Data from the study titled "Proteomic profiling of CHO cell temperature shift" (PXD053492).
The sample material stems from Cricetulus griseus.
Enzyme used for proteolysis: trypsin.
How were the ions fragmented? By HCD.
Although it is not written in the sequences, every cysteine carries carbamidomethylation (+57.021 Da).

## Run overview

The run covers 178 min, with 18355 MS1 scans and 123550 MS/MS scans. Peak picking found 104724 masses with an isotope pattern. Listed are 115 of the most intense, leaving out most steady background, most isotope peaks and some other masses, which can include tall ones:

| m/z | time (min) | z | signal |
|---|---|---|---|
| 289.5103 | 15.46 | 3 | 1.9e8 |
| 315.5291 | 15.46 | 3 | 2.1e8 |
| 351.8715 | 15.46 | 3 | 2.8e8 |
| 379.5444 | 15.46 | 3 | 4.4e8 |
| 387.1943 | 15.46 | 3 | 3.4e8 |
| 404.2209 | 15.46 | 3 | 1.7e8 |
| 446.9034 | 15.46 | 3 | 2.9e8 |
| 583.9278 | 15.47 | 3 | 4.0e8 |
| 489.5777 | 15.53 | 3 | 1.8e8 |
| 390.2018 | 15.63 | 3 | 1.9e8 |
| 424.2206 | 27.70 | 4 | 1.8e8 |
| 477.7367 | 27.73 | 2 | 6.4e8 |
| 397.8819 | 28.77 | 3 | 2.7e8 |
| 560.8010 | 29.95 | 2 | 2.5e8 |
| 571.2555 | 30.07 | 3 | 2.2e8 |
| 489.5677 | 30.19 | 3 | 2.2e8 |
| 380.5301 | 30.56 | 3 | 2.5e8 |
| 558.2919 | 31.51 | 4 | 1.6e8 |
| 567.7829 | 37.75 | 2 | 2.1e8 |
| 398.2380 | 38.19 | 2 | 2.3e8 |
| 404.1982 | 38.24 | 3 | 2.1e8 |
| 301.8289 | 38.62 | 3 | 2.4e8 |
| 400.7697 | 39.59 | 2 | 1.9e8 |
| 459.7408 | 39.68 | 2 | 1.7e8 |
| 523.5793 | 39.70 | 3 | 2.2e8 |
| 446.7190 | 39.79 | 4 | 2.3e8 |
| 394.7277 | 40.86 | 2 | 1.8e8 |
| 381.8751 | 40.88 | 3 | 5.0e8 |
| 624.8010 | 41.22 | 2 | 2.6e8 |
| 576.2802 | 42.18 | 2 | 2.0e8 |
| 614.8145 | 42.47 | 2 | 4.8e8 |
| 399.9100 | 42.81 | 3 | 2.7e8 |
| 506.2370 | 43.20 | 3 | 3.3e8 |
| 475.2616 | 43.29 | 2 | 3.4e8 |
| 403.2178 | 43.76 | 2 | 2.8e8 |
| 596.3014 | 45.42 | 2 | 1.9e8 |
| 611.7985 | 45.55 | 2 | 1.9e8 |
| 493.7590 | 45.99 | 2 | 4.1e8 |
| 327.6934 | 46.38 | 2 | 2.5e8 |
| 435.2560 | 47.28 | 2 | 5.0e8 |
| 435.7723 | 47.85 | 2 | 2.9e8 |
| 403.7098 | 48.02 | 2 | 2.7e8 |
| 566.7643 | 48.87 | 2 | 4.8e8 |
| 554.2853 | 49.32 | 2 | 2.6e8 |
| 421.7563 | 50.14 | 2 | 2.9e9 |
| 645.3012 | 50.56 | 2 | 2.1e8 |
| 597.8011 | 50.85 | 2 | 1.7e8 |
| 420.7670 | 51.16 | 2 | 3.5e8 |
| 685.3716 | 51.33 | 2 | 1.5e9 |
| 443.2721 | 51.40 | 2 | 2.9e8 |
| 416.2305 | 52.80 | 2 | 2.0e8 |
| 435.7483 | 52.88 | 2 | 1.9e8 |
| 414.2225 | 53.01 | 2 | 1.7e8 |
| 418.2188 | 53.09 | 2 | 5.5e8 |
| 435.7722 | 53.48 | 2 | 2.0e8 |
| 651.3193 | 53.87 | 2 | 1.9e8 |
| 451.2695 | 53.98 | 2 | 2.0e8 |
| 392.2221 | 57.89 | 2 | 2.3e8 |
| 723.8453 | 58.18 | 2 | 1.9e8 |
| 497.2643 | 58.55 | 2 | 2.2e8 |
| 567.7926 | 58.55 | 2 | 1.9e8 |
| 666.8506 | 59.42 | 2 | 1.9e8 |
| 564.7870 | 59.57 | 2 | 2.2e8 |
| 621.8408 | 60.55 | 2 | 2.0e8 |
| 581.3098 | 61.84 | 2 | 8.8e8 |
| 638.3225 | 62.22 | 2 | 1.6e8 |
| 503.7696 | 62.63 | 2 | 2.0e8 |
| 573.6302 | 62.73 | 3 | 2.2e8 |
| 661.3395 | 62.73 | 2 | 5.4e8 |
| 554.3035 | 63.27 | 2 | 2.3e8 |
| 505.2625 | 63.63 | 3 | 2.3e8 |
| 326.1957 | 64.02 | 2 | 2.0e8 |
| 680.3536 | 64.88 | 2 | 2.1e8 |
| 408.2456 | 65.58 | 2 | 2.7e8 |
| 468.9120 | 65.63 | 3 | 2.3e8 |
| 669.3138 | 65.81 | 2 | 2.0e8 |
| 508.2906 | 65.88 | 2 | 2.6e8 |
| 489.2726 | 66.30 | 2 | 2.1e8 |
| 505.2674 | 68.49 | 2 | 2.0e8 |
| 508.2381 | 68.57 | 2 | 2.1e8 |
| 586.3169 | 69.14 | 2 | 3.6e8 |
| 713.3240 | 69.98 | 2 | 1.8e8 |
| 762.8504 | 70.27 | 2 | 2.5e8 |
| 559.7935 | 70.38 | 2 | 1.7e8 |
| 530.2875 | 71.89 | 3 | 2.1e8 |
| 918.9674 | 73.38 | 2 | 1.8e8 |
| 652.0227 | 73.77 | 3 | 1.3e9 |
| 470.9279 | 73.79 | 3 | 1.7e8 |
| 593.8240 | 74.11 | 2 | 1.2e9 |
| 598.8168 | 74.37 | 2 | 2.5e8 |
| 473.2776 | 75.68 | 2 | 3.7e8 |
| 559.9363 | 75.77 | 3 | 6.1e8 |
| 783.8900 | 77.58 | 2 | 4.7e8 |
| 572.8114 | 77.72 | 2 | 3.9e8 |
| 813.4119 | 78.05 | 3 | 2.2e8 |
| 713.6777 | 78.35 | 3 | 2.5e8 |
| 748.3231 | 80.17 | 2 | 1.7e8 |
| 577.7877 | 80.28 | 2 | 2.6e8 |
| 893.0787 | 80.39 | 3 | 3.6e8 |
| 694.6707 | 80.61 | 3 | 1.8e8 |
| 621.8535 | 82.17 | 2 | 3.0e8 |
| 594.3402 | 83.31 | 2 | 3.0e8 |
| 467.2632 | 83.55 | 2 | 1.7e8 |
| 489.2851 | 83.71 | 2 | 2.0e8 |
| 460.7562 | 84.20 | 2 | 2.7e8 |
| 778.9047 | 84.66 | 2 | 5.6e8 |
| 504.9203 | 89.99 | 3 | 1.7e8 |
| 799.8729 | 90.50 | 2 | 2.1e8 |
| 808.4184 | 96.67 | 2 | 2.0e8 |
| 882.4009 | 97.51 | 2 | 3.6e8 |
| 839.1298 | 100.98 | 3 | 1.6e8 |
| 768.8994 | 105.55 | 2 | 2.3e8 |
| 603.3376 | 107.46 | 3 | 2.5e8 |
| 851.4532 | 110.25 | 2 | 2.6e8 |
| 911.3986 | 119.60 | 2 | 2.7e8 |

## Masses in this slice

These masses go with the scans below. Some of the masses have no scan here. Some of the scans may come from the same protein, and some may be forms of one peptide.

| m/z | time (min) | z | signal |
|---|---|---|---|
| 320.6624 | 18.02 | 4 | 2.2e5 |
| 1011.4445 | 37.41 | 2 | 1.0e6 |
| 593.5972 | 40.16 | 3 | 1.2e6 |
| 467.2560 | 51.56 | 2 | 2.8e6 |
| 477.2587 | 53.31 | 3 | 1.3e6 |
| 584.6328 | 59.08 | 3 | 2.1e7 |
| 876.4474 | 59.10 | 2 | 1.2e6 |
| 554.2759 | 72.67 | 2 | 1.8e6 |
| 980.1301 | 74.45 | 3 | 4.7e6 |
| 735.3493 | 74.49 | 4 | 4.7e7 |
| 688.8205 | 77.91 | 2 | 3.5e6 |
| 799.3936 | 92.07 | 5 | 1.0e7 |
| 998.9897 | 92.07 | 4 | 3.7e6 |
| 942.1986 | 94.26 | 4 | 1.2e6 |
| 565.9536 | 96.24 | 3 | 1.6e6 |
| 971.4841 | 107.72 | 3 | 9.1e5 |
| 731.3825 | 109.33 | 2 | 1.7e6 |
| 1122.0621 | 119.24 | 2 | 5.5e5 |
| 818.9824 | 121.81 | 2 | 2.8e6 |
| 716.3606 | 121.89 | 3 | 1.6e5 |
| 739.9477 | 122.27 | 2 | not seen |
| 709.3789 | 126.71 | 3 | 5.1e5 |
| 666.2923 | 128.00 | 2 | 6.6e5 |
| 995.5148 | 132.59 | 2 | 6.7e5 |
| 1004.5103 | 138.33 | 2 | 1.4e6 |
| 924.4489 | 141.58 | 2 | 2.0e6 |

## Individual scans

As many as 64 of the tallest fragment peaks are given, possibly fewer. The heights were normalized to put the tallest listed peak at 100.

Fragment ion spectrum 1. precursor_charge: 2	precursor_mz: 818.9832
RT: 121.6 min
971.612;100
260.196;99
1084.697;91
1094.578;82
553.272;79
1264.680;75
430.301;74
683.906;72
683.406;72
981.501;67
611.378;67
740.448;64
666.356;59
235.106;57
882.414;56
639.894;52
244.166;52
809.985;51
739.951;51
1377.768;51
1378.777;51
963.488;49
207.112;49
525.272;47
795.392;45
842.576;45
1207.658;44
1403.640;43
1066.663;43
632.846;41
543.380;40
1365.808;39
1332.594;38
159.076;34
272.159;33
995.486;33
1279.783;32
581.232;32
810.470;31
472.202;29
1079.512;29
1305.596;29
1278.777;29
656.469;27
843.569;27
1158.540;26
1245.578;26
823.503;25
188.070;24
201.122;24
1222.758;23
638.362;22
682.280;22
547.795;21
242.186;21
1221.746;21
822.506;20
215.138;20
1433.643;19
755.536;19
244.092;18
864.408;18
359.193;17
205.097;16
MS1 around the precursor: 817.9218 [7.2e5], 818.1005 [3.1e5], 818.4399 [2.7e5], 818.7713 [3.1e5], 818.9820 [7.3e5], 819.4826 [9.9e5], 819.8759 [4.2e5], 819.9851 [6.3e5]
Candidate: SALSGHLESVILGLLK
Confidence: 99%
Source protein: Annexin (Anxa2, A0A8C2QG32)
Fragment assignments:
- b2, 159.076
- LS internal, 201.122
- y2-H2O, 242.186
- a3, 244.166
- y2, 260.196
- b3, 272.159
- b4, 359.193
- y4, 430.301
- a6, 525.272
- y5, 543.380
- b11++, 547.795
- b6, 553.272
- y11++, 611.378
- b13++, 632.846
- a7, 638.362
- y12++, 639.894
- y6, 656.469
- b7, 666.356
- y13++, 683.406
- y13++ isotope, 683.906
- y14++, 739.951
- y14++ isotope, 740.448
- y7, 755.536
- b8, 795.392
- prec-H2O++, 809.985
- prec-NH3++, 810.470
- y8, 842.576
- b9-H2O, 864.408
- b10-H2O, 963.488
- y9, 971.612
- b10, 981.501
- y10, 1084.697
- b11, 1094.578
- b12, 1207.658
- y11, 1221.746
- y11 isotope, 1222.758
- b13, 1264.680
- y12, 1278.777
- y12 isotope, 1279.783
- y13, 1365.808
- b14, 1377.768
- b14 isotope, 1378.777

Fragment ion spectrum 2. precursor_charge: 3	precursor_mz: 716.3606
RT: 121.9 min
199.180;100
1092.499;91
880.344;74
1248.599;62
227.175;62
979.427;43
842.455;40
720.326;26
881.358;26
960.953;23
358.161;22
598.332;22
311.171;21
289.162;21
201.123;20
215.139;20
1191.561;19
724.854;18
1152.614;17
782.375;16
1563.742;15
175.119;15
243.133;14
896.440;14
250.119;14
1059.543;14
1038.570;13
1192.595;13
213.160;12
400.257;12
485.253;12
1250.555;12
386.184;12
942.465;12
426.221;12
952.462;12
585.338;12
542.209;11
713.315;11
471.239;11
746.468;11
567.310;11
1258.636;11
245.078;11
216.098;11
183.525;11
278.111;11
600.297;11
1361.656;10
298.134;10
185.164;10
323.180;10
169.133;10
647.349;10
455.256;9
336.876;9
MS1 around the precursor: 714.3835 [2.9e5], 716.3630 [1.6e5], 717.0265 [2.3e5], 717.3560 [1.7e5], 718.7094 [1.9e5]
Candidate: ILEDLDSLGVLVCYMHNR
Confidence: 99%
Source protein: Acyl-coenzyme A thioesterase 9, mitochondrial (Acot9, G3I903)
Fragment assignments:
- y1, 175.119
- VL-CO internal, 185.164
- a2, 199.180
- SL internal, 201.123
- VL internal, 213.160
- LE-CO internal, 215.139
- b2, 227.175
- LE internal, 243.133
- ED internal, 245.078
- y2, 289.162
- LED internal, 358.161
- y3, 426.221
- b4, 471.239
- y5, 720.326
- y12++, 724.854
- y13++, 782.375
- y6, 880.344
- y15++, 896.440
- y16++, 960.953
- y7, 979.427
- y8, 1092.499
- y9, 1191.561
- y10, 1248.599
- y13, 1563.742

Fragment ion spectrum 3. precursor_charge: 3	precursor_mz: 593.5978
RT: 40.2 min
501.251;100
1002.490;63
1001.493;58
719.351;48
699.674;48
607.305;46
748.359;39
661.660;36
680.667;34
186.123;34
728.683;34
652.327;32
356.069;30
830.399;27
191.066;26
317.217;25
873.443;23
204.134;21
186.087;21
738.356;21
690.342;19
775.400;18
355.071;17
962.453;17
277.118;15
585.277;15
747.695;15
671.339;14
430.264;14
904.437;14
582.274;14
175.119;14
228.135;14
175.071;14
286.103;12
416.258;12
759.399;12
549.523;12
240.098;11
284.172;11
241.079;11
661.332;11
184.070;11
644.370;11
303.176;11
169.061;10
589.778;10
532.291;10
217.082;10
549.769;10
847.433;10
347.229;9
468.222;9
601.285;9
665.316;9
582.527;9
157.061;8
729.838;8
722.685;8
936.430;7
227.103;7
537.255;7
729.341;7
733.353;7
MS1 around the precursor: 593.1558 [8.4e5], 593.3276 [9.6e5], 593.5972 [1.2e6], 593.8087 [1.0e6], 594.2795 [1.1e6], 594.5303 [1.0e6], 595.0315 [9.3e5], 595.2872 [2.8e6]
Candidate: SSEEQQQDVSEFTHK
Confidence: 99%
Source protein: Ubiquitin carboxyl-terminal hydrolase 28 (Usp28, A0A9J7JN87)
Fragment assignments:
- b2-H2O, 157.061
- b2, 175.071
- y2, 284.172
- b3-H2O, 286.103
- y4, 532.291
- y9-NH3++, 537.255
- y10-NH3++, 601.285
- y5, 661.332
- y11-NH3++, 665.316
- y12-H2O++, 729.341
- y12-NH3++, 729.838
- y12++, 738.356
- y6, 748.359
- y7-NH3, 830.399
- y7, 847.433
- y8, 962.453

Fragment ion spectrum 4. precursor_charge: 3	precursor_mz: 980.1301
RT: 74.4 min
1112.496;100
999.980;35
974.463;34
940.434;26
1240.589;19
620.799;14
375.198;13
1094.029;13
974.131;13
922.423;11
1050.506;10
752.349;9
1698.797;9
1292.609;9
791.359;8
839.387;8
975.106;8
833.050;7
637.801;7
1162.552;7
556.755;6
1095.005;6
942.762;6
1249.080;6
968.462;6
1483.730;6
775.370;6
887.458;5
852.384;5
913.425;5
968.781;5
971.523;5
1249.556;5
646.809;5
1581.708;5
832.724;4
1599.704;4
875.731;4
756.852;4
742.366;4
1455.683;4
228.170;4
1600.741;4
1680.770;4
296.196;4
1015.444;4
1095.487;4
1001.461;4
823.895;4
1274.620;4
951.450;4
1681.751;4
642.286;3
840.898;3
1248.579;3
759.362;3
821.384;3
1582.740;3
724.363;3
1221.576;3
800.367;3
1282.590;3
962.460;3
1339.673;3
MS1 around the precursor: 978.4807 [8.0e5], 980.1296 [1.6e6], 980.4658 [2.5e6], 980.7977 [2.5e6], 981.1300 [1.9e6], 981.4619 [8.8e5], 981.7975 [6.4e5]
Candidate: LSLEGDHSTPPSAYGSVKPYTNFDAER
Confidence: 99%
Source protein: Annexin (Anxa2, A0A8C2QG32)
Fragment assignments:
- VK internal, 228.170
- b3-H2O, 296.196
- y3, 375.198
- y9++, 556.755
- y10++, 620.799
- b13-H2O++, 637.801
- b13++, 646.809
- a7, 724.363
- y13++, 742.366
- b7, 752.349
- b15++, 756.852
- b16-H2O++, 791.359
- b16++, 800.367
- b8-H2O, 821.384
- y14++, 823.895
- b8, 839.387
- b17-H2O++, 840.898
- y7, 852.384
- y24+++, 875.731
- y25+++, 913.425
- b9-H2O, 922.423
- b9, 940.434
- y17++, 951.450
- b19++, 962.460
- prec-H2O+++, 974.131
- prec-NH3+++, 974.463
- y18++, 999.980
- y8, 1015.444
- y19++, 1050.506
- y20++, 1094.029
- y9-NH3, 1095.487
- y9, 1112.496
- y21++, 1162.552
- b12, 1221.576
- y10, 1240.589
- y23++, 1248.579
- y23++ isotope, 1249.080
- b13-H2O, 1274.620
- b24++, 1282.590
- b13, 1292.609
- y11, 1339.673
- b14, 1455.683
- y13, 1483.730
- b16-H2O, 1581.708
- b16, 1599.704
- b17-H2O, 1680.770
- b17, 1698.797

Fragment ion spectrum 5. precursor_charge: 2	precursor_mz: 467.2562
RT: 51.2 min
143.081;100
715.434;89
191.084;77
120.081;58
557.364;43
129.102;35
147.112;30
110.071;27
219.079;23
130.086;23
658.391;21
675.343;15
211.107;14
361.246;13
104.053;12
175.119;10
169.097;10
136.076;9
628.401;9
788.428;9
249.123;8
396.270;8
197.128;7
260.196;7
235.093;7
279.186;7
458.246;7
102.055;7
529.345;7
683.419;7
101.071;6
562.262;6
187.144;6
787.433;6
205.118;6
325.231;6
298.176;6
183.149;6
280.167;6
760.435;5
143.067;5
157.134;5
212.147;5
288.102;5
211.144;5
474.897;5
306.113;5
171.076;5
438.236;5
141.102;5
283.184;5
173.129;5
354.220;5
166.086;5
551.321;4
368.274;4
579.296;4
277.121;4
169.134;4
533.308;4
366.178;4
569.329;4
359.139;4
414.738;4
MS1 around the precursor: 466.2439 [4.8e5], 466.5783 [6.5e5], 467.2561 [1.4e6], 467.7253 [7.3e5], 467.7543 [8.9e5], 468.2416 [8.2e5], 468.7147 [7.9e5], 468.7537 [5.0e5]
Candidate: SMSAPVTLK
Confidence: 99%
Source protein: Acyl-coenzyme A thioesterase 9, mitochondrial (Acot9, G3I903)
Fragment assignments:
- M immonium, 104.053
- y1-H2O, 129.102
- y1-NH3, 130.086
- AP-CO internal, 141.102
- y1, 147.112
- AP internal, 169.097
- PV-CO internal, 169.134
- a2, 191.084
- PV internal, 197.128
- b2, 219.079
- y2, 260.196
- y5++, 279.186
- PVT-H2O internal, 280.167
- b3-H2O, 288.102
- PVT internal, 298.176
- b3, 306.113
- b4-H2O, 359.139
- y3, 361.246
- y8-H2O++, 414.738
- y5, 557.364
- y6, 628.401
- y7, 715.434

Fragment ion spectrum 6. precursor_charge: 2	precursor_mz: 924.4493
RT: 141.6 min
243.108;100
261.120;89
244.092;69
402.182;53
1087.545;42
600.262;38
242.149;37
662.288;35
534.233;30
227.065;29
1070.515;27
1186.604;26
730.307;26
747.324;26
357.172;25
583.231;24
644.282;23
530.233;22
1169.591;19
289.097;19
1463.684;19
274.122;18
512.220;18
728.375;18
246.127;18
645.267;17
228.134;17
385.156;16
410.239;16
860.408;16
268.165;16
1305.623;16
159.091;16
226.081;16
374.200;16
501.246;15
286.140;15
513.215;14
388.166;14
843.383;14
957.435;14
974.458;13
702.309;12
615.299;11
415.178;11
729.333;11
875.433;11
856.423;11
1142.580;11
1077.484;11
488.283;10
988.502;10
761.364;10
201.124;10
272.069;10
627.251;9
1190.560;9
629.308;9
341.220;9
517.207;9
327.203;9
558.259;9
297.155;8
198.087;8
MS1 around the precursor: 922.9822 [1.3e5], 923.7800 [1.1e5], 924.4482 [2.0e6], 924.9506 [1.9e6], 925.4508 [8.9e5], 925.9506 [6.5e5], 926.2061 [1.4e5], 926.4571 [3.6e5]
Candidate: GDLENAFLNLVQCIQN
Confidence: 99%
Source protein: Annexin (Anxa2, A0A8C2QG32)
Fragment assignments:
- LN internal, 228.134
- IQ internal, 242.149
- y2-H2O, 243.108
- y2-NH3, 244.092
- CI-CO internal, 246.127
- y2, 261.120
- CI internal, 274.122
- b3, 286.140
- QC internal, 289.097
- NLV internal, 327.203
- LNL internal, 341.220
- y3-NH3, 357.172
- y3, 374.200
- VQC internal, 388.166
- QCI internal, 402.182
- b4, 415.178
- FLNL internal, 488.283
- LVQC internal, 501.246
- y4-NH3, 517.207
- y4, 534.233
- b6-NH3, 583.231
- b6, 600.262
- y5-NH3, 645.267
- y5, 662.288
- b7-H2O, 729.333
- b7-NH3, 730.307
- b7, 747.324
- y6, 761.364
- b8-NH3, 843.383
- b8, 860.408
- b9-NH3, 957.435
- b9, 974.458
- y8, 988.502
- b10-NH3, 1070.515
- b10, 1087.545
- b11-NH3, 1169.591
- b11, 1186.604

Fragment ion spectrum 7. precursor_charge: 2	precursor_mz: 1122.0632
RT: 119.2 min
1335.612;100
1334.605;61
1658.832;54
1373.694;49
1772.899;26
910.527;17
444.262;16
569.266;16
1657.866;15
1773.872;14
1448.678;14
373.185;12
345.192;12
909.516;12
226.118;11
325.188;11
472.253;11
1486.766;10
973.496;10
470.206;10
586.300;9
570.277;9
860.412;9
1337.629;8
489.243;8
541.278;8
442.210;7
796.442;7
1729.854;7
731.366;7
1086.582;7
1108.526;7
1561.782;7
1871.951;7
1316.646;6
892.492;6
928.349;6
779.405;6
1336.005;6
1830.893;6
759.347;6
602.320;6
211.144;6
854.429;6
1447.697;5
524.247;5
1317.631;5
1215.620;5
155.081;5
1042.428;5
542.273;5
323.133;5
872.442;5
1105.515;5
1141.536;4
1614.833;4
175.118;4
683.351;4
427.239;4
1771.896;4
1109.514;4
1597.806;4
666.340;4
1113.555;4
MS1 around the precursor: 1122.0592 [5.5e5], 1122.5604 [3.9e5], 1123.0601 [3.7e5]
Candidate: GPAFVNPLIPENAEEEELFK
Confidence: 90%
Source protein: Acyl-coenzyme A thioesterase 9, mitochondrial (Acot9, G3I903)
Fragment assignments:
- b2, 155.081
- b3, 226.118
- NPL internal, 325.188
- a4, 345.192
- b4, 373.185
- a5, 444.262
- b5, 472.253
- b6-NH3, 569.266
- b6, 586.300
- b7, 683.351
- b8-NH3, 779.405
- b8, 796.442
- b9-NH3, 892.492
- b9, 909.516
- y9, 1108.526
- prec-NH3++, 1113.555
- y11, 1334.605
- y12, 1447.697
- b15-NH3, 1561.782
- y15, 1771.896
Probably co-isolated: IATETDQIGTEIIEELGEQR, charge 2, m/z 1123.05; its peaks: y1 175.118, y4 489.243, y6 731.366, b7 759.347, y7 860.412, y8 973.496, y9 1086.582, y10 1215.620, y12 1373.694, y13 1486.766, y14 1614.833, y15 1729.854

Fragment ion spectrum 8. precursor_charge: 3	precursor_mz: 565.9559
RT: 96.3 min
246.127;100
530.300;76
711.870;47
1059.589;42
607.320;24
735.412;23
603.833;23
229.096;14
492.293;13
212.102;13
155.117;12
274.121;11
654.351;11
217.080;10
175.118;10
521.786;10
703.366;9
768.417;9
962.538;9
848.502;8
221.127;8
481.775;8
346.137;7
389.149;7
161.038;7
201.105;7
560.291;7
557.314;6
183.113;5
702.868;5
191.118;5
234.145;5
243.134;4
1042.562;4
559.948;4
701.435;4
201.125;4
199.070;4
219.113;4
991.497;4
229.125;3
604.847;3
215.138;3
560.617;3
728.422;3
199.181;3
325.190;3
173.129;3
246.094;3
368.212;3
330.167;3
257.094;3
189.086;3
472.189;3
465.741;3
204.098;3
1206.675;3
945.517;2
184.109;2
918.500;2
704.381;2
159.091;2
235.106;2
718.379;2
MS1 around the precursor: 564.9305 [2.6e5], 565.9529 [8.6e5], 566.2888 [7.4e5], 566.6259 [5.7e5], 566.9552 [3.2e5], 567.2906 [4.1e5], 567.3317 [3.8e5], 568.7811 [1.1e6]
Candidate: CLDTFPNLKDFVAR
Confidence: 99%
Source protein: Glutathione S-transferase Mu 4 (H671_1g2857, A0A061IJC4)
Fragment assignments:
- y1, 175.118
- PN-CO internal, 184.109
- DT-CO internal, 189.086
- DT-H2O internal, 199.070
- PN internal, 212.102
- DT internal, 217.080
- y2-NH3, 229.125
- a2, 246.127
- b2, 274.121
- LDT internal, 330.167
- y6++, 368.212
- b3, 389.149
- b4-H2O, 472.189
- y8++, 481.775
- y4, 492.293
- y9-NH3++, 521.786
- y9++, 530.300
- prec-H2O+++, 559.948
- y10++, 603.833
- y5, 607.320
- y11++, 654.351
- y12-H2O++, 702.868
- y12-NH3++, 703.366
- y12++, 711.870
- y6-NH3, 718.379
- y6, 735.412
- y13++, 768.417
- y7, 848.502
- y8-NH3, 945.517
- y8, 962.538
- y9-NH3, 1042.562
- y9, 1059.589
- y10, 1206.675

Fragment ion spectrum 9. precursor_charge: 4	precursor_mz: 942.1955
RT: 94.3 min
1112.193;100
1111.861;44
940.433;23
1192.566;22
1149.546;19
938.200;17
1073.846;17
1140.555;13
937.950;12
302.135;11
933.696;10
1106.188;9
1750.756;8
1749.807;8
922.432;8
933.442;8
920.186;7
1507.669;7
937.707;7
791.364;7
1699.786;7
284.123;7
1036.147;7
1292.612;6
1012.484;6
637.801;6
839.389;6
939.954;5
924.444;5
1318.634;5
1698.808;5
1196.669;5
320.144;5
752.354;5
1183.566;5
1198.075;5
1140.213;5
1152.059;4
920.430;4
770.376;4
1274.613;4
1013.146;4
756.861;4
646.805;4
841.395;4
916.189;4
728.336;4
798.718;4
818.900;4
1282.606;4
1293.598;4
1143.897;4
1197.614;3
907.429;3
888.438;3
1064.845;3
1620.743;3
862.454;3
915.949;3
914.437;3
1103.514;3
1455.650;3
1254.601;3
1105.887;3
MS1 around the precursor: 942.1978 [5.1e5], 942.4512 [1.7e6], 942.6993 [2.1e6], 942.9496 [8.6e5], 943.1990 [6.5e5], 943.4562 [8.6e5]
Compared with scan 4, this peptide measures about 827.38 Da heavier. Shared peaks include scan 4's b7, b8, b9, b13, b13++, b15++, b17 and b24++.
Candidate: LSLEGDHSTPPSAYGSVKPYTNFDAERDALNIETA
Confidence: 90%
Source protein: Annexin (Anxa2, A0A8C2QG32)
Fragment assignments:
- y3-H2O, 302.135
- y3, 320.144
- b13-H2O++, 637.801
- b13++, 646.805
- b14++, 728.336
- b7, 752.354
- b15++, 756.861
- b16-H2O++, 791.364
- b8, 839.389
- b9-H2O, 922.432
- prec-H2O++++, 937.707
- prec-NH3++++, 937.950
- prec-NH3++++ isotope, 938.200
- b9, 940.433
- b28+++, 1012.484
- b29+++, 1036.147
- b30+++, 1073.846
- b31+++, 1111.861
- b31+++ isotope, 1112.193
- b32+++, 1149.546
- b33+++, 1192.566
- b13-H2O, 1274.613
- b24++, 1282.606
- b13, 1292.612
- b14, 1455.650
- b17, 1698.808

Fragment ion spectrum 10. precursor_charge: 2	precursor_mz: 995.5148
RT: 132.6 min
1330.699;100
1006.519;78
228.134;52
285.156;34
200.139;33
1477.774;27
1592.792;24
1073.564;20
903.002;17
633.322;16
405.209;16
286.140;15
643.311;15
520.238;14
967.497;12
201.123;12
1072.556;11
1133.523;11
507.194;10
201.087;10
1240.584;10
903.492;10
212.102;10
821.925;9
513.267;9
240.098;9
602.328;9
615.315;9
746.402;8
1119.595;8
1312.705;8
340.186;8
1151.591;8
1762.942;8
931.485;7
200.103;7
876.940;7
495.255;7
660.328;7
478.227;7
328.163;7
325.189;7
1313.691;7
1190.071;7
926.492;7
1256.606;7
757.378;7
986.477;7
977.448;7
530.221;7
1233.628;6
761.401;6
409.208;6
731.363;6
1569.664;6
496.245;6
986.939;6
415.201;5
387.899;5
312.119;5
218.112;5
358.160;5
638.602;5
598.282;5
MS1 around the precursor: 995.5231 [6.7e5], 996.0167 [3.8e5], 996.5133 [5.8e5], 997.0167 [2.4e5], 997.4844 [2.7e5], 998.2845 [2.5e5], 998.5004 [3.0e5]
Candidate: NLGLDFPNLPYLLDGSNK
Confidence: 99%
Source protein: Glutathione S-transferase Mu 4 (H671_1g2857, A0A061IJC4)
Fragment assignments:
- a2, 200.139
- PN internal, 212.102
- b2, 228.134
- b3, 285.156
- GLD internal, 286.140
- PNL internal, 325.189
- y4, 405.209
- b5-H2O, 495.255
- b5-NH3, 496.245
- b5, 513.267
- y5, 520.238
- y6-H2O, 615.315
- y6, 633.322
- b6-NH3, 643.311
- b6, 660.328
- y7, 746.402
- b7, 757.378
- b9-NH3, 967.497
- y9, 1006.519
- y10, 1119.595
- y11, 1233.628
- y12-H2O, 1312.705
- y12-NH3, 1313.691
- y12, 1330.699
- y13, 1477.774
- y14, 1592.792

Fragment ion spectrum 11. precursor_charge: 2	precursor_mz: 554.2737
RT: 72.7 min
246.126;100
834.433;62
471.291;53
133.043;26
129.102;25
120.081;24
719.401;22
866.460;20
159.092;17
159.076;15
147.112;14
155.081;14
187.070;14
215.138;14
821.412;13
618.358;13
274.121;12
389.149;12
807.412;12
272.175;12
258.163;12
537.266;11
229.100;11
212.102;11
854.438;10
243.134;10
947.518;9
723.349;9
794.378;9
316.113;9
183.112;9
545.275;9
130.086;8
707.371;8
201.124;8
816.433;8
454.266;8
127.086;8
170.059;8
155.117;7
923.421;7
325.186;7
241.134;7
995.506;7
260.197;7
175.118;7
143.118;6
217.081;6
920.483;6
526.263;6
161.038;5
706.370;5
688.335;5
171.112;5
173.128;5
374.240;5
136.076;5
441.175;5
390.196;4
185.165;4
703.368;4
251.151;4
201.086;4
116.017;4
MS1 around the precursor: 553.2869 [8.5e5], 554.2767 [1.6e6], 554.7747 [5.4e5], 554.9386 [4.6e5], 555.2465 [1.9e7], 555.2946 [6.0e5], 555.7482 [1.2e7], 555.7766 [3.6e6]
Against scan 8, the neutral mass is about 588.31 Da lighter. Recurring here: scan 8's b2 and b3. Moved by the same mass: that scan's y7 to 260.197 (y2 here), y10 to 618.358 (y5 here).
Candidate: CLDTFPNLK
Confidence: 90%
Source protein: Glutathione S-transferase Mu 4 (H671_1g2857, A0A061IJC4)
Fragment assignments:
- F immonium, 120.081
- y1-H2O, 129.102
- y1-NH3, 130.086
- a1, 133.043
- y1, 147.112
- PN internal, 212.102
- DT internal, 217.081
- a2, 246.126
- y2, 260.197
- b2, 274.121
- PNL internal, 325.186
- y3, 374.240
- b3, 389.149
- y4-NH3, 454.266
- y4, 471.291
- prec-H2O++, 545.275
- y5, 618.358
- y6, 719.401
- y7, 834.433
- y8, 947.518

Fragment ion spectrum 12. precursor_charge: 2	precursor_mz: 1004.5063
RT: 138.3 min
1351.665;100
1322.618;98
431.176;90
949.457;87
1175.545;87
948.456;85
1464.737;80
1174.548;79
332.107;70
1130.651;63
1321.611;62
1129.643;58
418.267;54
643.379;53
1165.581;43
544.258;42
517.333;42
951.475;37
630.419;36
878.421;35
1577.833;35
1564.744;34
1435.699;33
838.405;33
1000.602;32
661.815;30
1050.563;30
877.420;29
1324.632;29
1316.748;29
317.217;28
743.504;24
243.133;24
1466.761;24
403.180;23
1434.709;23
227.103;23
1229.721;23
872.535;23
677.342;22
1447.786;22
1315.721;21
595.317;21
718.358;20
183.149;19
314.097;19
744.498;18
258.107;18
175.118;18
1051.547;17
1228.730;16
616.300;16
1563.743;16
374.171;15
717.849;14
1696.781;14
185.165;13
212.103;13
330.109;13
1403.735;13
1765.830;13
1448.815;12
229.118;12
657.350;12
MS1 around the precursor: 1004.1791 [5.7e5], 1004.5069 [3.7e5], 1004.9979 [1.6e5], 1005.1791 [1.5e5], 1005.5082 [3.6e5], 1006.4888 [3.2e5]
Candidate: DTDVIIWDVINESGLYR
Confidence: 99%
Source protein: WD repeat-containing protein 3 (Wdr3, A0A061IKB4)
Fragment assignments:
- y1, 175.118
- b3-H2O, 314.097
- b3, 332.107
- a4, 403.180
- b4, 431.176
- b5, 544.258
- y5, 595.317
- b6, 657.350
- y7, 838.405
- y8, 951.475
- y9, 1050.563
- y10, 1165.581
- y11, 1351.665
- y12, 1464.737
- y13, 1577.833

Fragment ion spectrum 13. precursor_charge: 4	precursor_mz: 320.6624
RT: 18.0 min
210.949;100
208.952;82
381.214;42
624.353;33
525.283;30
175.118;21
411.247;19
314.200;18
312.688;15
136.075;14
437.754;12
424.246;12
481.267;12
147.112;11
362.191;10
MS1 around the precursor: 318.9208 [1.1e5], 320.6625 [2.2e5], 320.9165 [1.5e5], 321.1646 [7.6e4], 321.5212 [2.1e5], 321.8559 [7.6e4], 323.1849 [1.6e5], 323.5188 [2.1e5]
Candidate: ACSSIHVNHVR
Confidence: 99%
Source protein: Acyl-coenzyme A thioesterase 9, mitochondrial (Acot9, G3I903)
Fragment assignments:
- y1, 175.118
- y5++, 312.688
- y6++, 381.214
- y3, 411.247
- y7++, 437.754
- y8++, 481.267
- y4, 525.283
- y5, 624.353

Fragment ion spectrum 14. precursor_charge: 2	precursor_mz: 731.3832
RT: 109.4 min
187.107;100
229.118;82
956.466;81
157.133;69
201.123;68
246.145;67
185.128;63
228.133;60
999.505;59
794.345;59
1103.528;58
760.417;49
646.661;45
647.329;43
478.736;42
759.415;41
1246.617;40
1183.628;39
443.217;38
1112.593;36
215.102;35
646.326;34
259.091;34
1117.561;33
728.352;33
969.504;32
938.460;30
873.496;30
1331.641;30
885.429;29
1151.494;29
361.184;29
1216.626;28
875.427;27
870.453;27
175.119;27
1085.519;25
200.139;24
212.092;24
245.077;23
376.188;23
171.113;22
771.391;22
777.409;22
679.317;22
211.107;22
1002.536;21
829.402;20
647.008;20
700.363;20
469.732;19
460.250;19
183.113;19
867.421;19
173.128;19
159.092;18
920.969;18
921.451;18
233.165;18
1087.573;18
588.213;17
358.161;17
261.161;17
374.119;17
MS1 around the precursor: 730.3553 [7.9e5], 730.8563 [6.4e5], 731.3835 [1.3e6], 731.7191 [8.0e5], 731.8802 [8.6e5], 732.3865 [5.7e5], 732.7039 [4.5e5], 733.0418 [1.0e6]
Candidate: EVKGDLENAFLNL
Confidence: 99%
Source protein: Annexin (Anxa2, A0A8C2QG32)
Fragment assignments:
- a2, 201.123
- b2-H2O, 211.107
- y2-H2O, 228.133
- b2, 229.118
- y2, 246.145
- DLE internal, 358.161
- b8++, 443.217
- b9-H2O++, 469.732
- b9++, 478.736
- b7, 771.391
- b8-H2O, 867.421
- b8, 885.429
- b9-H2O, 938.460
- b9, 956.466
- b10-H2O, 1085.519
- b10, 1103.528
- b11, 1216.626

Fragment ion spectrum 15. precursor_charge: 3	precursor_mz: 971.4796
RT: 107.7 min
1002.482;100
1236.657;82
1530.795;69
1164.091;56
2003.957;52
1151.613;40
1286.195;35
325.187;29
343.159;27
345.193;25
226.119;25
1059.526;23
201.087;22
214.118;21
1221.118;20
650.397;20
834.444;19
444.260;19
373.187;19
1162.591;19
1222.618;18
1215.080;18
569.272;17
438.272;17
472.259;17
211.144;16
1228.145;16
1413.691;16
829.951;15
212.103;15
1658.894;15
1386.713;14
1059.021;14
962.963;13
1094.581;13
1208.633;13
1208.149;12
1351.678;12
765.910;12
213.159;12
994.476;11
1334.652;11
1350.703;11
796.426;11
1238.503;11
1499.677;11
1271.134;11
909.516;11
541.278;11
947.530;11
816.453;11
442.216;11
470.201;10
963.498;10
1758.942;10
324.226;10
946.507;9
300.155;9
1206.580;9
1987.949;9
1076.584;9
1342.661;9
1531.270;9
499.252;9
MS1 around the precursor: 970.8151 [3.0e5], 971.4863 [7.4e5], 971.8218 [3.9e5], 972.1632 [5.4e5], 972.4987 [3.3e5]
Relative to scan 7, the neutral mass is about 669.31 Da heavier. Recurring here: scan 7's b3, b4, b5, b8 and b9.
Candidate: GPAFVNPLIPENAEEEELFKQGELNK
Confidence: 90%
Source protein: Acyl-coenzyme A thioesterase 9, mitochondrial (Acot9, G3I903)
Fragment assignments:
- b3, 226.119
- GEL internal, 300.155
- PLI internal, 324.226
- NPL internal, 325.187
- a4, 345.193
- b4, 373.187
- NPLI internal, 438.272
- a5, 444.260
- b5, 472.259
- b6-NH3, 569.272
- b8, 796.426
- y7, 816.453
- b9, 909.516
- y8-NH3, 946.507
- y17++, 1002.482
- y18++, 1059.021
- y18++ isotope, 1059.526
- y20++, 1164.091
- y21++, 1221.118
- y17, 2003.957

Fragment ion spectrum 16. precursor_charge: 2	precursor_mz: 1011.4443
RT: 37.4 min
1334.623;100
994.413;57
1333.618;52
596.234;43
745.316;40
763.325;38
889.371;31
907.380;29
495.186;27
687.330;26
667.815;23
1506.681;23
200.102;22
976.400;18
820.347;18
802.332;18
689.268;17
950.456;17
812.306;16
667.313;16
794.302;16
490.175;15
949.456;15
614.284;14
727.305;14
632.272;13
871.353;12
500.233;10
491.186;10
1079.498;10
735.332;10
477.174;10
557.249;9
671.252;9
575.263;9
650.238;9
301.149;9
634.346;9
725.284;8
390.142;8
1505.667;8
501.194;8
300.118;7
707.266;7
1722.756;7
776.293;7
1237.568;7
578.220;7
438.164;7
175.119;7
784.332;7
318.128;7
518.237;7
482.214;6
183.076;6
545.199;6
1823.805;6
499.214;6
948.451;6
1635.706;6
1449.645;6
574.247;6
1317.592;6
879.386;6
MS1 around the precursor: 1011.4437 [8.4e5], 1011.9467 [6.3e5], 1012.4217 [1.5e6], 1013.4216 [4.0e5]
Candidate: AQTSEGDPGTEGEEGTTTVR
Confidence: 90%
Source protein: RNA methyltransferase (Mepce, A0A3L7HLY4)
Fragment assignments:
- y1, 175.119
- b2-NH3, 183.076
- b2, 200.102
- b3, 301.149
- b5-H2O, 499.214
- b6, 574.247
- y6, 634.346
- y13++, 667.313
- y13++ isotope, 667.815
- b7, 689.268
- y9, 949.456
- y9 isotope, 950.456
- y13, 1333.618
- y15, 1505.667

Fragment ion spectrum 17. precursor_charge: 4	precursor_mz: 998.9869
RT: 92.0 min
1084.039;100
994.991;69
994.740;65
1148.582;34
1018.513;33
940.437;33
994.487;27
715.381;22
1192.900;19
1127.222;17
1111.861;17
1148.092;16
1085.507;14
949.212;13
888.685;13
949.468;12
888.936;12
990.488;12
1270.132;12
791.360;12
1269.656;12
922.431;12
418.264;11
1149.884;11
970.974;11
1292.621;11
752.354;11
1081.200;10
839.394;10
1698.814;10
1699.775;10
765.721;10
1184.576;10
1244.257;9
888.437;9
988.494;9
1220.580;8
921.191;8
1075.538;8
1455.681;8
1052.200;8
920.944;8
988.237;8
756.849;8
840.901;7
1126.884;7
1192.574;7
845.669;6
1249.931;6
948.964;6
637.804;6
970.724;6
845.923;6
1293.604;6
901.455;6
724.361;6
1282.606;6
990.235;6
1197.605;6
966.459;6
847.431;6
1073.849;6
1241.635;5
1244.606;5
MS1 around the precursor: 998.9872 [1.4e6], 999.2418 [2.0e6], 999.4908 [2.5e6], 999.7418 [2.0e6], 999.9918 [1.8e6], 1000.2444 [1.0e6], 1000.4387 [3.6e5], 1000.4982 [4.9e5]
Compared with scan 9, the neutral mass is about 227.17 Da heavier. Recurring here: that scan's b13, b14, b15++, b17, b24++, b30+++, b31+++ and b33+++.
Candidate: LSLEGDHSTPPSAYGSVKPYTNFDAERDALNIETAVK
Confidence: 90%
Source protein: Annexin (Anxa2, A0A8C2QG32)
Fragment assignments:
- y4, 418.264
- b13-H2O++, 637.804
- y13++, 715.381
- a7, 724.361
- b7, 752.354
- b15++, 756.849
- y20+++, 765.721
- b16-H2O++, 791.360
- b8, 839.394
- b17-H2O++, 840.901
- b9-H2O, 922.431
- b9, 940.437
- y35++++, 948.964
- y35++++ isotope, 949.212
- y35++++ 2nd isotope, 949.468
- y36++++, 970.724
- y36++++ isotope, 970.974
- prec-H2O++++, 994.487
- prec-NH3++++, 994.740
- prec-NH3++++ isotope, 994.991
- y28+++, 1018.513
- y29+++, 1052.200
- b30+++, 1073.849
- y19-NH3++, 1075.538
- y30+++, 1081.200
- y19++, 1084.039
- b21-H2O++, 1085.507
- b31+++, 1111.861
- y31+++, 1126.884
- y31+++ isotope, 1127.222
- y20++, 1148.092
- b33+++, 1192.574
- b33+++ isotope, 1192.900
- y21++, 1197.605
- b35+++, 1249.931
- y23++, 1269.656
- b24++, 1282.606
- b13, 1292.621
- b14, 1455.681
- b17, 1698.814

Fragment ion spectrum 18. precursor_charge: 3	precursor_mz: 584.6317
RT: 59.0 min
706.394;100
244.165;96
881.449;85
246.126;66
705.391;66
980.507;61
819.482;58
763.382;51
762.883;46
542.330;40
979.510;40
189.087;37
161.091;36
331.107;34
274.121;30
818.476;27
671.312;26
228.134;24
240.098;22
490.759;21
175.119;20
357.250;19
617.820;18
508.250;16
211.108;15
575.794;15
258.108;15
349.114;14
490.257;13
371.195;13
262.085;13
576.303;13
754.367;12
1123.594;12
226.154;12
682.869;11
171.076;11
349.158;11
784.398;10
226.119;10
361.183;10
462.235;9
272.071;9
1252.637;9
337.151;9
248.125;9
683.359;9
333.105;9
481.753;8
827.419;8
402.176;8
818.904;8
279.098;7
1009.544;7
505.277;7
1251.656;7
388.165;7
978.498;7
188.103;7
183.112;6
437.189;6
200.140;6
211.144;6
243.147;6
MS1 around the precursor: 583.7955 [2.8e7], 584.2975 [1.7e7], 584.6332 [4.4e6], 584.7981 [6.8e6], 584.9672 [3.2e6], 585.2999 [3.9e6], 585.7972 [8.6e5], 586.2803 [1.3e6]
Candidate: VQCIQNKPLYFADR
Confidence: 99%
Source protein: Annexin (Anxa2, A0A8C2QG32)
Fragment assignments:
- y1, 175.119
- a2, 200.140
- b2-NH3, 211.108
- b2, 228.134
- y3, 361.183
- b3, 388.165
- y8++, 505.277
- y4, 508.250
- y10-NH3++, 617.820
- y5, 671.312
- y11++, 682.869
- y12-NH3++, 754.367
- y12++, 762.883
- y12++ isotope, 763.382
- y6, 784.398
- y7, 881.449
- y8, 1009.544
- y9, 1123.594
- y10, 1251.656

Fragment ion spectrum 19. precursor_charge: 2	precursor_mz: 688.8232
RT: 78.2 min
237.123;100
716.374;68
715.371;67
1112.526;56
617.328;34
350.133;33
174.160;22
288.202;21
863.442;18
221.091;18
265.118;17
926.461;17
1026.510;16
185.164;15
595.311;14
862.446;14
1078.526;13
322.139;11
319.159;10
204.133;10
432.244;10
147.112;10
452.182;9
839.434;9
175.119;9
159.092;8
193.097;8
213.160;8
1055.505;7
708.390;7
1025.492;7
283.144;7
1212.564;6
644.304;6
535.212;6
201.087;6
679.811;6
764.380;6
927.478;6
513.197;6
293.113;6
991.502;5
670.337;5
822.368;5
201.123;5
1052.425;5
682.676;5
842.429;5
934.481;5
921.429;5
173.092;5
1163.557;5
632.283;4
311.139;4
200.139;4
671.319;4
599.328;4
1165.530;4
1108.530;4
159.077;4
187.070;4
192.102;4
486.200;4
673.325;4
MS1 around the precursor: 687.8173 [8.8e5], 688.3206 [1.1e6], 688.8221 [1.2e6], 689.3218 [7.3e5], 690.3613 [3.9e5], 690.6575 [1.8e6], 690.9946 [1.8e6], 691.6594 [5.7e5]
Candidate: TYGESMLYLDGK
Confidence: 99%
Source protein: Acyl-coenzyme A thioesterase 9, mitochondrial (Acot9, G3I903)
Fragment assignments:
- y1, 147.112
- y2, 204.133
- a2, 237.123
- b2, 265.118
- y3, 319.159
- b3, 322.139
- YGE internal, 350.133
- y4, 432.244
- y5, 595.311
- prec-H2O++, 679.811
- y6, 708.390
- y7, 839.434
- y8, 926.461
- y9, 1055.505
- y10, 1112.526

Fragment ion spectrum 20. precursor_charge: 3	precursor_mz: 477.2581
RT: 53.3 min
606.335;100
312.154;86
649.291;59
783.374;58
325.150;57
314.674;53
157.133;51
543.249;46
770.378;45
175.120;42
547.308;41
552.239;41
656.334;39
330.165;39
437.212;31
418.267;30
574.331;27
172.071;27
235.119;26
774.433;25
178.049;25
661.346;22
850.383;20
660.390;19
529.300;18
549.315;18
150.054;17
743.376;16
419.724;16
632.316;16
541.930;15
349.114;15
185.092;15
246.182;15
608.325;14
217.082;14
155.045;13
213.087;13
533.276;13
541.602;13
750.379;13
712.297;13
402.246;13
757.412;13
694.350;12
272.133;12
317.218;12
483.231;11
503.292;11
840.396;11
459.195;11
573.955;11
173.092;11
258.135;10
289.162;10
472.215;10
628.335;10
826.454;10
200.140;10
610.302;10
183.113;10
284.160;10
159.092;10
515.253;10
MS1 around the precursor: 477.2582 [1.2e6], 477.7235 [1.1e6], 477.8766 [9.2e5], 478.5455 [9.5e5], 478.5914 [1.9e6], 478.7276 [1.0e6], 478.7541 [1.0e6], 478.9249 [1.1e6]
Candidate: AERDALNIETAVK
Confidence: 99%
Source protein: Annexin (Anxa2, A0A8C2QG32)
Fragment assignments:
- a2, 173.092
- y2, 246.182
- b5++, 272.133
- y3, 317.218
- y4, 418.267
- b4, 472.215
- a5, 515.253
- y5-H2O, 529.300
- b5, 543.249
- y5, 547.308
- y11-H2O++, 606.335
- b6, 656.334
- y6, 660.390
- y7-NH3, 757.412
- b7, 770.378
- y7, 774.433

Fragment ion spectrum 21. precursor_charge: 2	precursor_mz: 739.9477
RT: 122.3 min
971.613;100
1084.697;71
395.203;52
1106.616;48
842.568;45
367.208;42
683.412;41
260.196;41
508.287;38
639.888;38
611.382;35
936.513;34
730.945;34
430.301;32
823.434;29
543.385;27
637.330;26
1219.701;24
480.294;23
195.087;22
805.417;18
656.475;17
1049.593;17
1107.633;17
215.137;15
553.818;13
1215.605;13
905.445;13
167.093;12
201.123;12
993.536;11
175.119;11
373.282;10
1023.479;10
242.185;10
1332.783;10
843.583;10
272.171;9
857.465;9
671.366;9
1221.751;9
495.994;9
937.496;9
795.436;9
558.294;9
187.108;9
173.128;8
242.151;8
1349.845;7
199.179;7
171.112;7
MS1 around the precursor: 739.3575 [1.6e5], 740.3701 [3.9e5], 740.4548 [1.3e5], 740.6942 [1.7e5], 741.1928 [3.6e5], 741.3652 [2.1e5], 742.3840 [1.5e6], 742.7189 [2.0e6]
Compared with scan 1, the neutral mass is about 158.07 Da lighter. The peaks in common include that scan's y6, y8, y9, y10, y11, y11++, y12++ and y13++. Shifted by that mass: scan 1's b4 to 201.123 (b2 here), b6 to 395.203 (b4 here), b7 to 508.287 (b5 here), b8 to 637.330 (b6 here), b10 to 823.434 (b8 here).
Candidate: LSGHLESVILGLLK
Confidence: 99%
Source protein: Annexin (Anxa2, A0A8C2QG32)
Fragment assignments:
- GH-CO internal, 167.093
- LG internal, 171.112
- a2, 173.128
- SV internal, 187.108
- GH internal, 195.087
- b2, 201.123
- y2-H2O, 242.185
- y2, 260.196
- a4, 367.208
- y3, 373.282
- b4, 395.203
- y4, 430.301
- a5, 480.294
- b5, 508.287
- y5, 543.385
- b11++, 553.818
- y11++, 611.382
- b6, 637.330
- y12++, 639.888
- y6, 656.475
- y13++, 683.412
- prec-H2O++, 730.945
- a8, 795.436
- b8-H2O, 805.417
- b8, 823.434
- y8, 842.568
- b9, 936.513
- y9, 971.613
- b10, 1049.593
- y10, 1084.697
- b11, 1106.616
- b12, 1219.701
- y11, 1221.751
- b13, 1332.783

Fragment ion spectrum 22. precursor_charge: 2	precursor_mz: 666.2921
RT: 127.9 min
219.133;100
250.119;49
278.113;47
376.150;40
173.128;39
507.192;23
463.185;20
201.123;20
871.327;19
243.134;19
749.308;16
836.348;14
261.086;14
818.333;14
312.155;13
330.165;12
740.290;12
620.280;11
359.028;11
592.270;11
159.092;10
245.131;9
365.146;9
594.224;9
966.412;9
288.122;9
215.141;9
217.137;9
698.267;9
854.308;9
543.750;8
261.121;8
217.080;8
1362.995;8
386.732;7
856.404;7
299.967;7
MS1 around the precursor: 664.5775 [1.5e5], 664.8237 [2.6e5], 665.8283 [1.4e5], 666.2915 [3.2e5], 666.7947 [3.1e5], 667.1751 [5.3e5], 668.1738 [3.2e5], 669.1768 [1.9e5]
Candidate: NYSPYDMLESI
Confidence: 99%
Source protein: Annexin (Anxa2, A0A8C2QG32)
Fragment assignments:
- y2-H2O, 201.123
- LE-CO internal, 215.141
- ES internal, 217.080
- ML-CO internal, 217.137
- y2, 219.133
- LE internal, 243.134
- ML internal, 245.131
- a2, 250.119
- b2-NH3, 261.086
- PY internal, 261.121
- b2, 278.113
- y3-H2O, 330.165
- b3, 365.146
- PYD internal, 376.150
- SPYD internal, 463.185
- PYDM internal, 507.192
- b6, 740.290
- b7-NH3, 854.308
- b7, 871.327

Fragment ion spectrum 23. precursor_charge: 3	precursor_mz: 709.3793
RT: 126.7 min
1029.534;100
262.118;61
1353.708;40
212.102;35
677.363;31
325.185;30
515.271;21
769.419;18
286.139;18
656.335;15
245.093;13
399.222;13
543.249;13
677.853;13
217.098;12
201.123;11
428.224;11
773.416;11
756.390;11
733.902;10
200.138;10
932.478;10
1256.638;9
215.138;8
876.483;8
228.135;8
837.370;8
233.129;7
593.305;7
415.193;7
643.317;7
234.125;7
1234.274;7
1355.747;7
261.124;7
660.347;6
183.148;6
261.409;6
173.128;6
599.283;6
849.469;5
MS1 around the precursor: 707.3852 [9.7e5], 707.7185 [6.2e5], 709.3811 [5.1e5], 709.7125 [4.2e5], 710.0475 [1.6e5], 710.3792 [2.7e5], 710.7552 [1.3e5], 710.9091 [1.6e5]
Candidate: FNLGLDIPNLPYLIDGSHK
Confidence: 99%
Source protein: Glutathione S-transferase Mu 4 (H671_1g2857, A0A061IJC4)
Fragment assignments:
- NL-CO internal, 200.138
- PN internal, 212.102
- NL internal, 228.135
- PY-CO internal, 233.129
- a2, 234.125
- b2-NH3, 245.093
- PY internal, 261.124
- b2, 262.118
- GLD internal, 286.139
- IPN internal, 325.185
- LGLD internal, 399.222
- b4-NH3, 415.193
- y4, 428.224
- y9++, 515.271
- y5, 543.249
- y6, 656.335
- y12++, 677.363
- y13++, 733.902
- b7-NH3, 756.390
- y7, 769.419
- b7, 773.416
- y8, 932.478
- y9, 1029.534
- y12, 1353.708

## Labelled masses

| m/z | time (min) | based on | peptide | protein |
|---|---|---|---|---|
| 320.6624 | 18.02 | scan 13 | ACSSIHVNHVR | Acot9 |
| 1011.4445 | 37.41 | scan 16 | AQTSEGDPGTEGEEGTTTVR | Mepce |
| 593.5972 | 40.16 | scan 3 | SSEEQQQDVSEFTHK | Usp28 |
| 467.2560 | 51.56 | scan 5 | SMSAPVTLK | Acot9 |
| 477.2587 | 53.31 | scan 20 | AERDALNIETAVK | Anxa2 |
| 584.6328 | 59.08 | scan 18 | VQCIQNKPLYFADR | Anxa2 |
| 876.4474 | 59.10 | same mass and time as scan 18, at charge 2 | VQCIQNKPLYFADR | Anxa2 |
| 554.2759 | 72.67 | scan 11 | CLDTFPNLK | Glutathione S-transferase Mu 4 (A0A061IJC4) |
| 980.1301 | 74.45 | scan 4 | LSLEGDHSTPPSAYGSVKPYTNFDAER | Anxa2 |
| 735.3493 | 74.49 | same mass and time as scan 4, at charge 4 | LSLEGDHSTPPSAYGSVKPYTNFDAER | Anxa2 |
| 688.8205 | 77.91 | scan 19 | TYGESMLYLDGK | Acot9 |
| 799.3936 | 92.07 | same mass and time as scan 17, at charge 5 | LSLEGDHSTPPSAYGSVKPYTNFDAERDALNIETAVK | Anxa2 |
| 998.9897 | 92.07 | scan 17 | LSLEGDHSTPPSAYGSVKPYTNFDAERDALNIETAVK | Anxa2 |
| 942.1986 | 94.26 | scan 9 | LSLEGDHSTPPSAYGSVKPYTNFDAERDALNIETA | Anxa2 |
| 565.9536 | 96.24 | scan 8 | CLDTFPNLKDFVAR | Glutathione S-transferase Mu 4 (A0A061IJC4) |
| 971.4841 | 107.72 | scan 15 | GPAFVNPLIPENAEEEELFKQGELNK | Acot9 |
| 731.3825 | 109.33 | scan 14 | EVKGDLENAFLNL | Anxa2 |
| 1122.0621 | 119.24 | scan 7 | GPAFVNPLIPENAEEEELFK | Acot9 |
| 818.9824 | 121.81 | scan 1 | SALSGHLESVILGLLK | Anxa2 |
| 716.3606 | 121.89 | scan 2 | ILEDLDSLGVLVCYMHNR | Acot9 |
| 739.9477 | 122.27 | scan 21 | LSGHLESVILGLLK | Anxa2 |
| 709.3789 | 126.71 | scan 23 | FNLGLDIPNLPYLIDGSHK | Glutathione S-transferase Mu 4 (A0A061IJC4) |
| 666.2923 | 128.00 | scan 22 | NYSPYDMLESI | Anxa2 |
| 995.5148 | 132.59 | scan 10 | NLGLDFPNLPYLLDGSNK | Glutathione S-transferase Mu 4 (A0A061IJC4) |
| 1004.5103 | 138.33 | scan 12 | DTDVIIWDVINESGLYR | Wdr3 |
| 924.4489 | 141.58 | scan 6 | GDLENAFLNLVQCIQN | Anxa2 |

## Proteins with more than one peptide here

- Scans 1, 4, 6, 9, 14, 17, 18, 20, 21 and 22: 10 peptides of Annexin (Anxa2, A0A8C2QG32). These scans cover residues 11-47, 89-104, 234-244 and 247-273 of its 339 residues.
- Scans 2, 5, 7, 13, 15 and 19: 6 peptides of Acyl-coenzyme A thioesterase 9, mitochondrial (Acot9, G3I903). These scans cover residues 40-50, 125-142, 222-247, 418-429 and 434-442 of its 449 residues.
- Scans 8, 10, 11 and 23: 4 peptides of Glutathione S-transferase Mu 4 (H671_1g2857, A0A061IJC4). These scans cover residues 52-69, 174-187 and 597-615 of its 764 residues.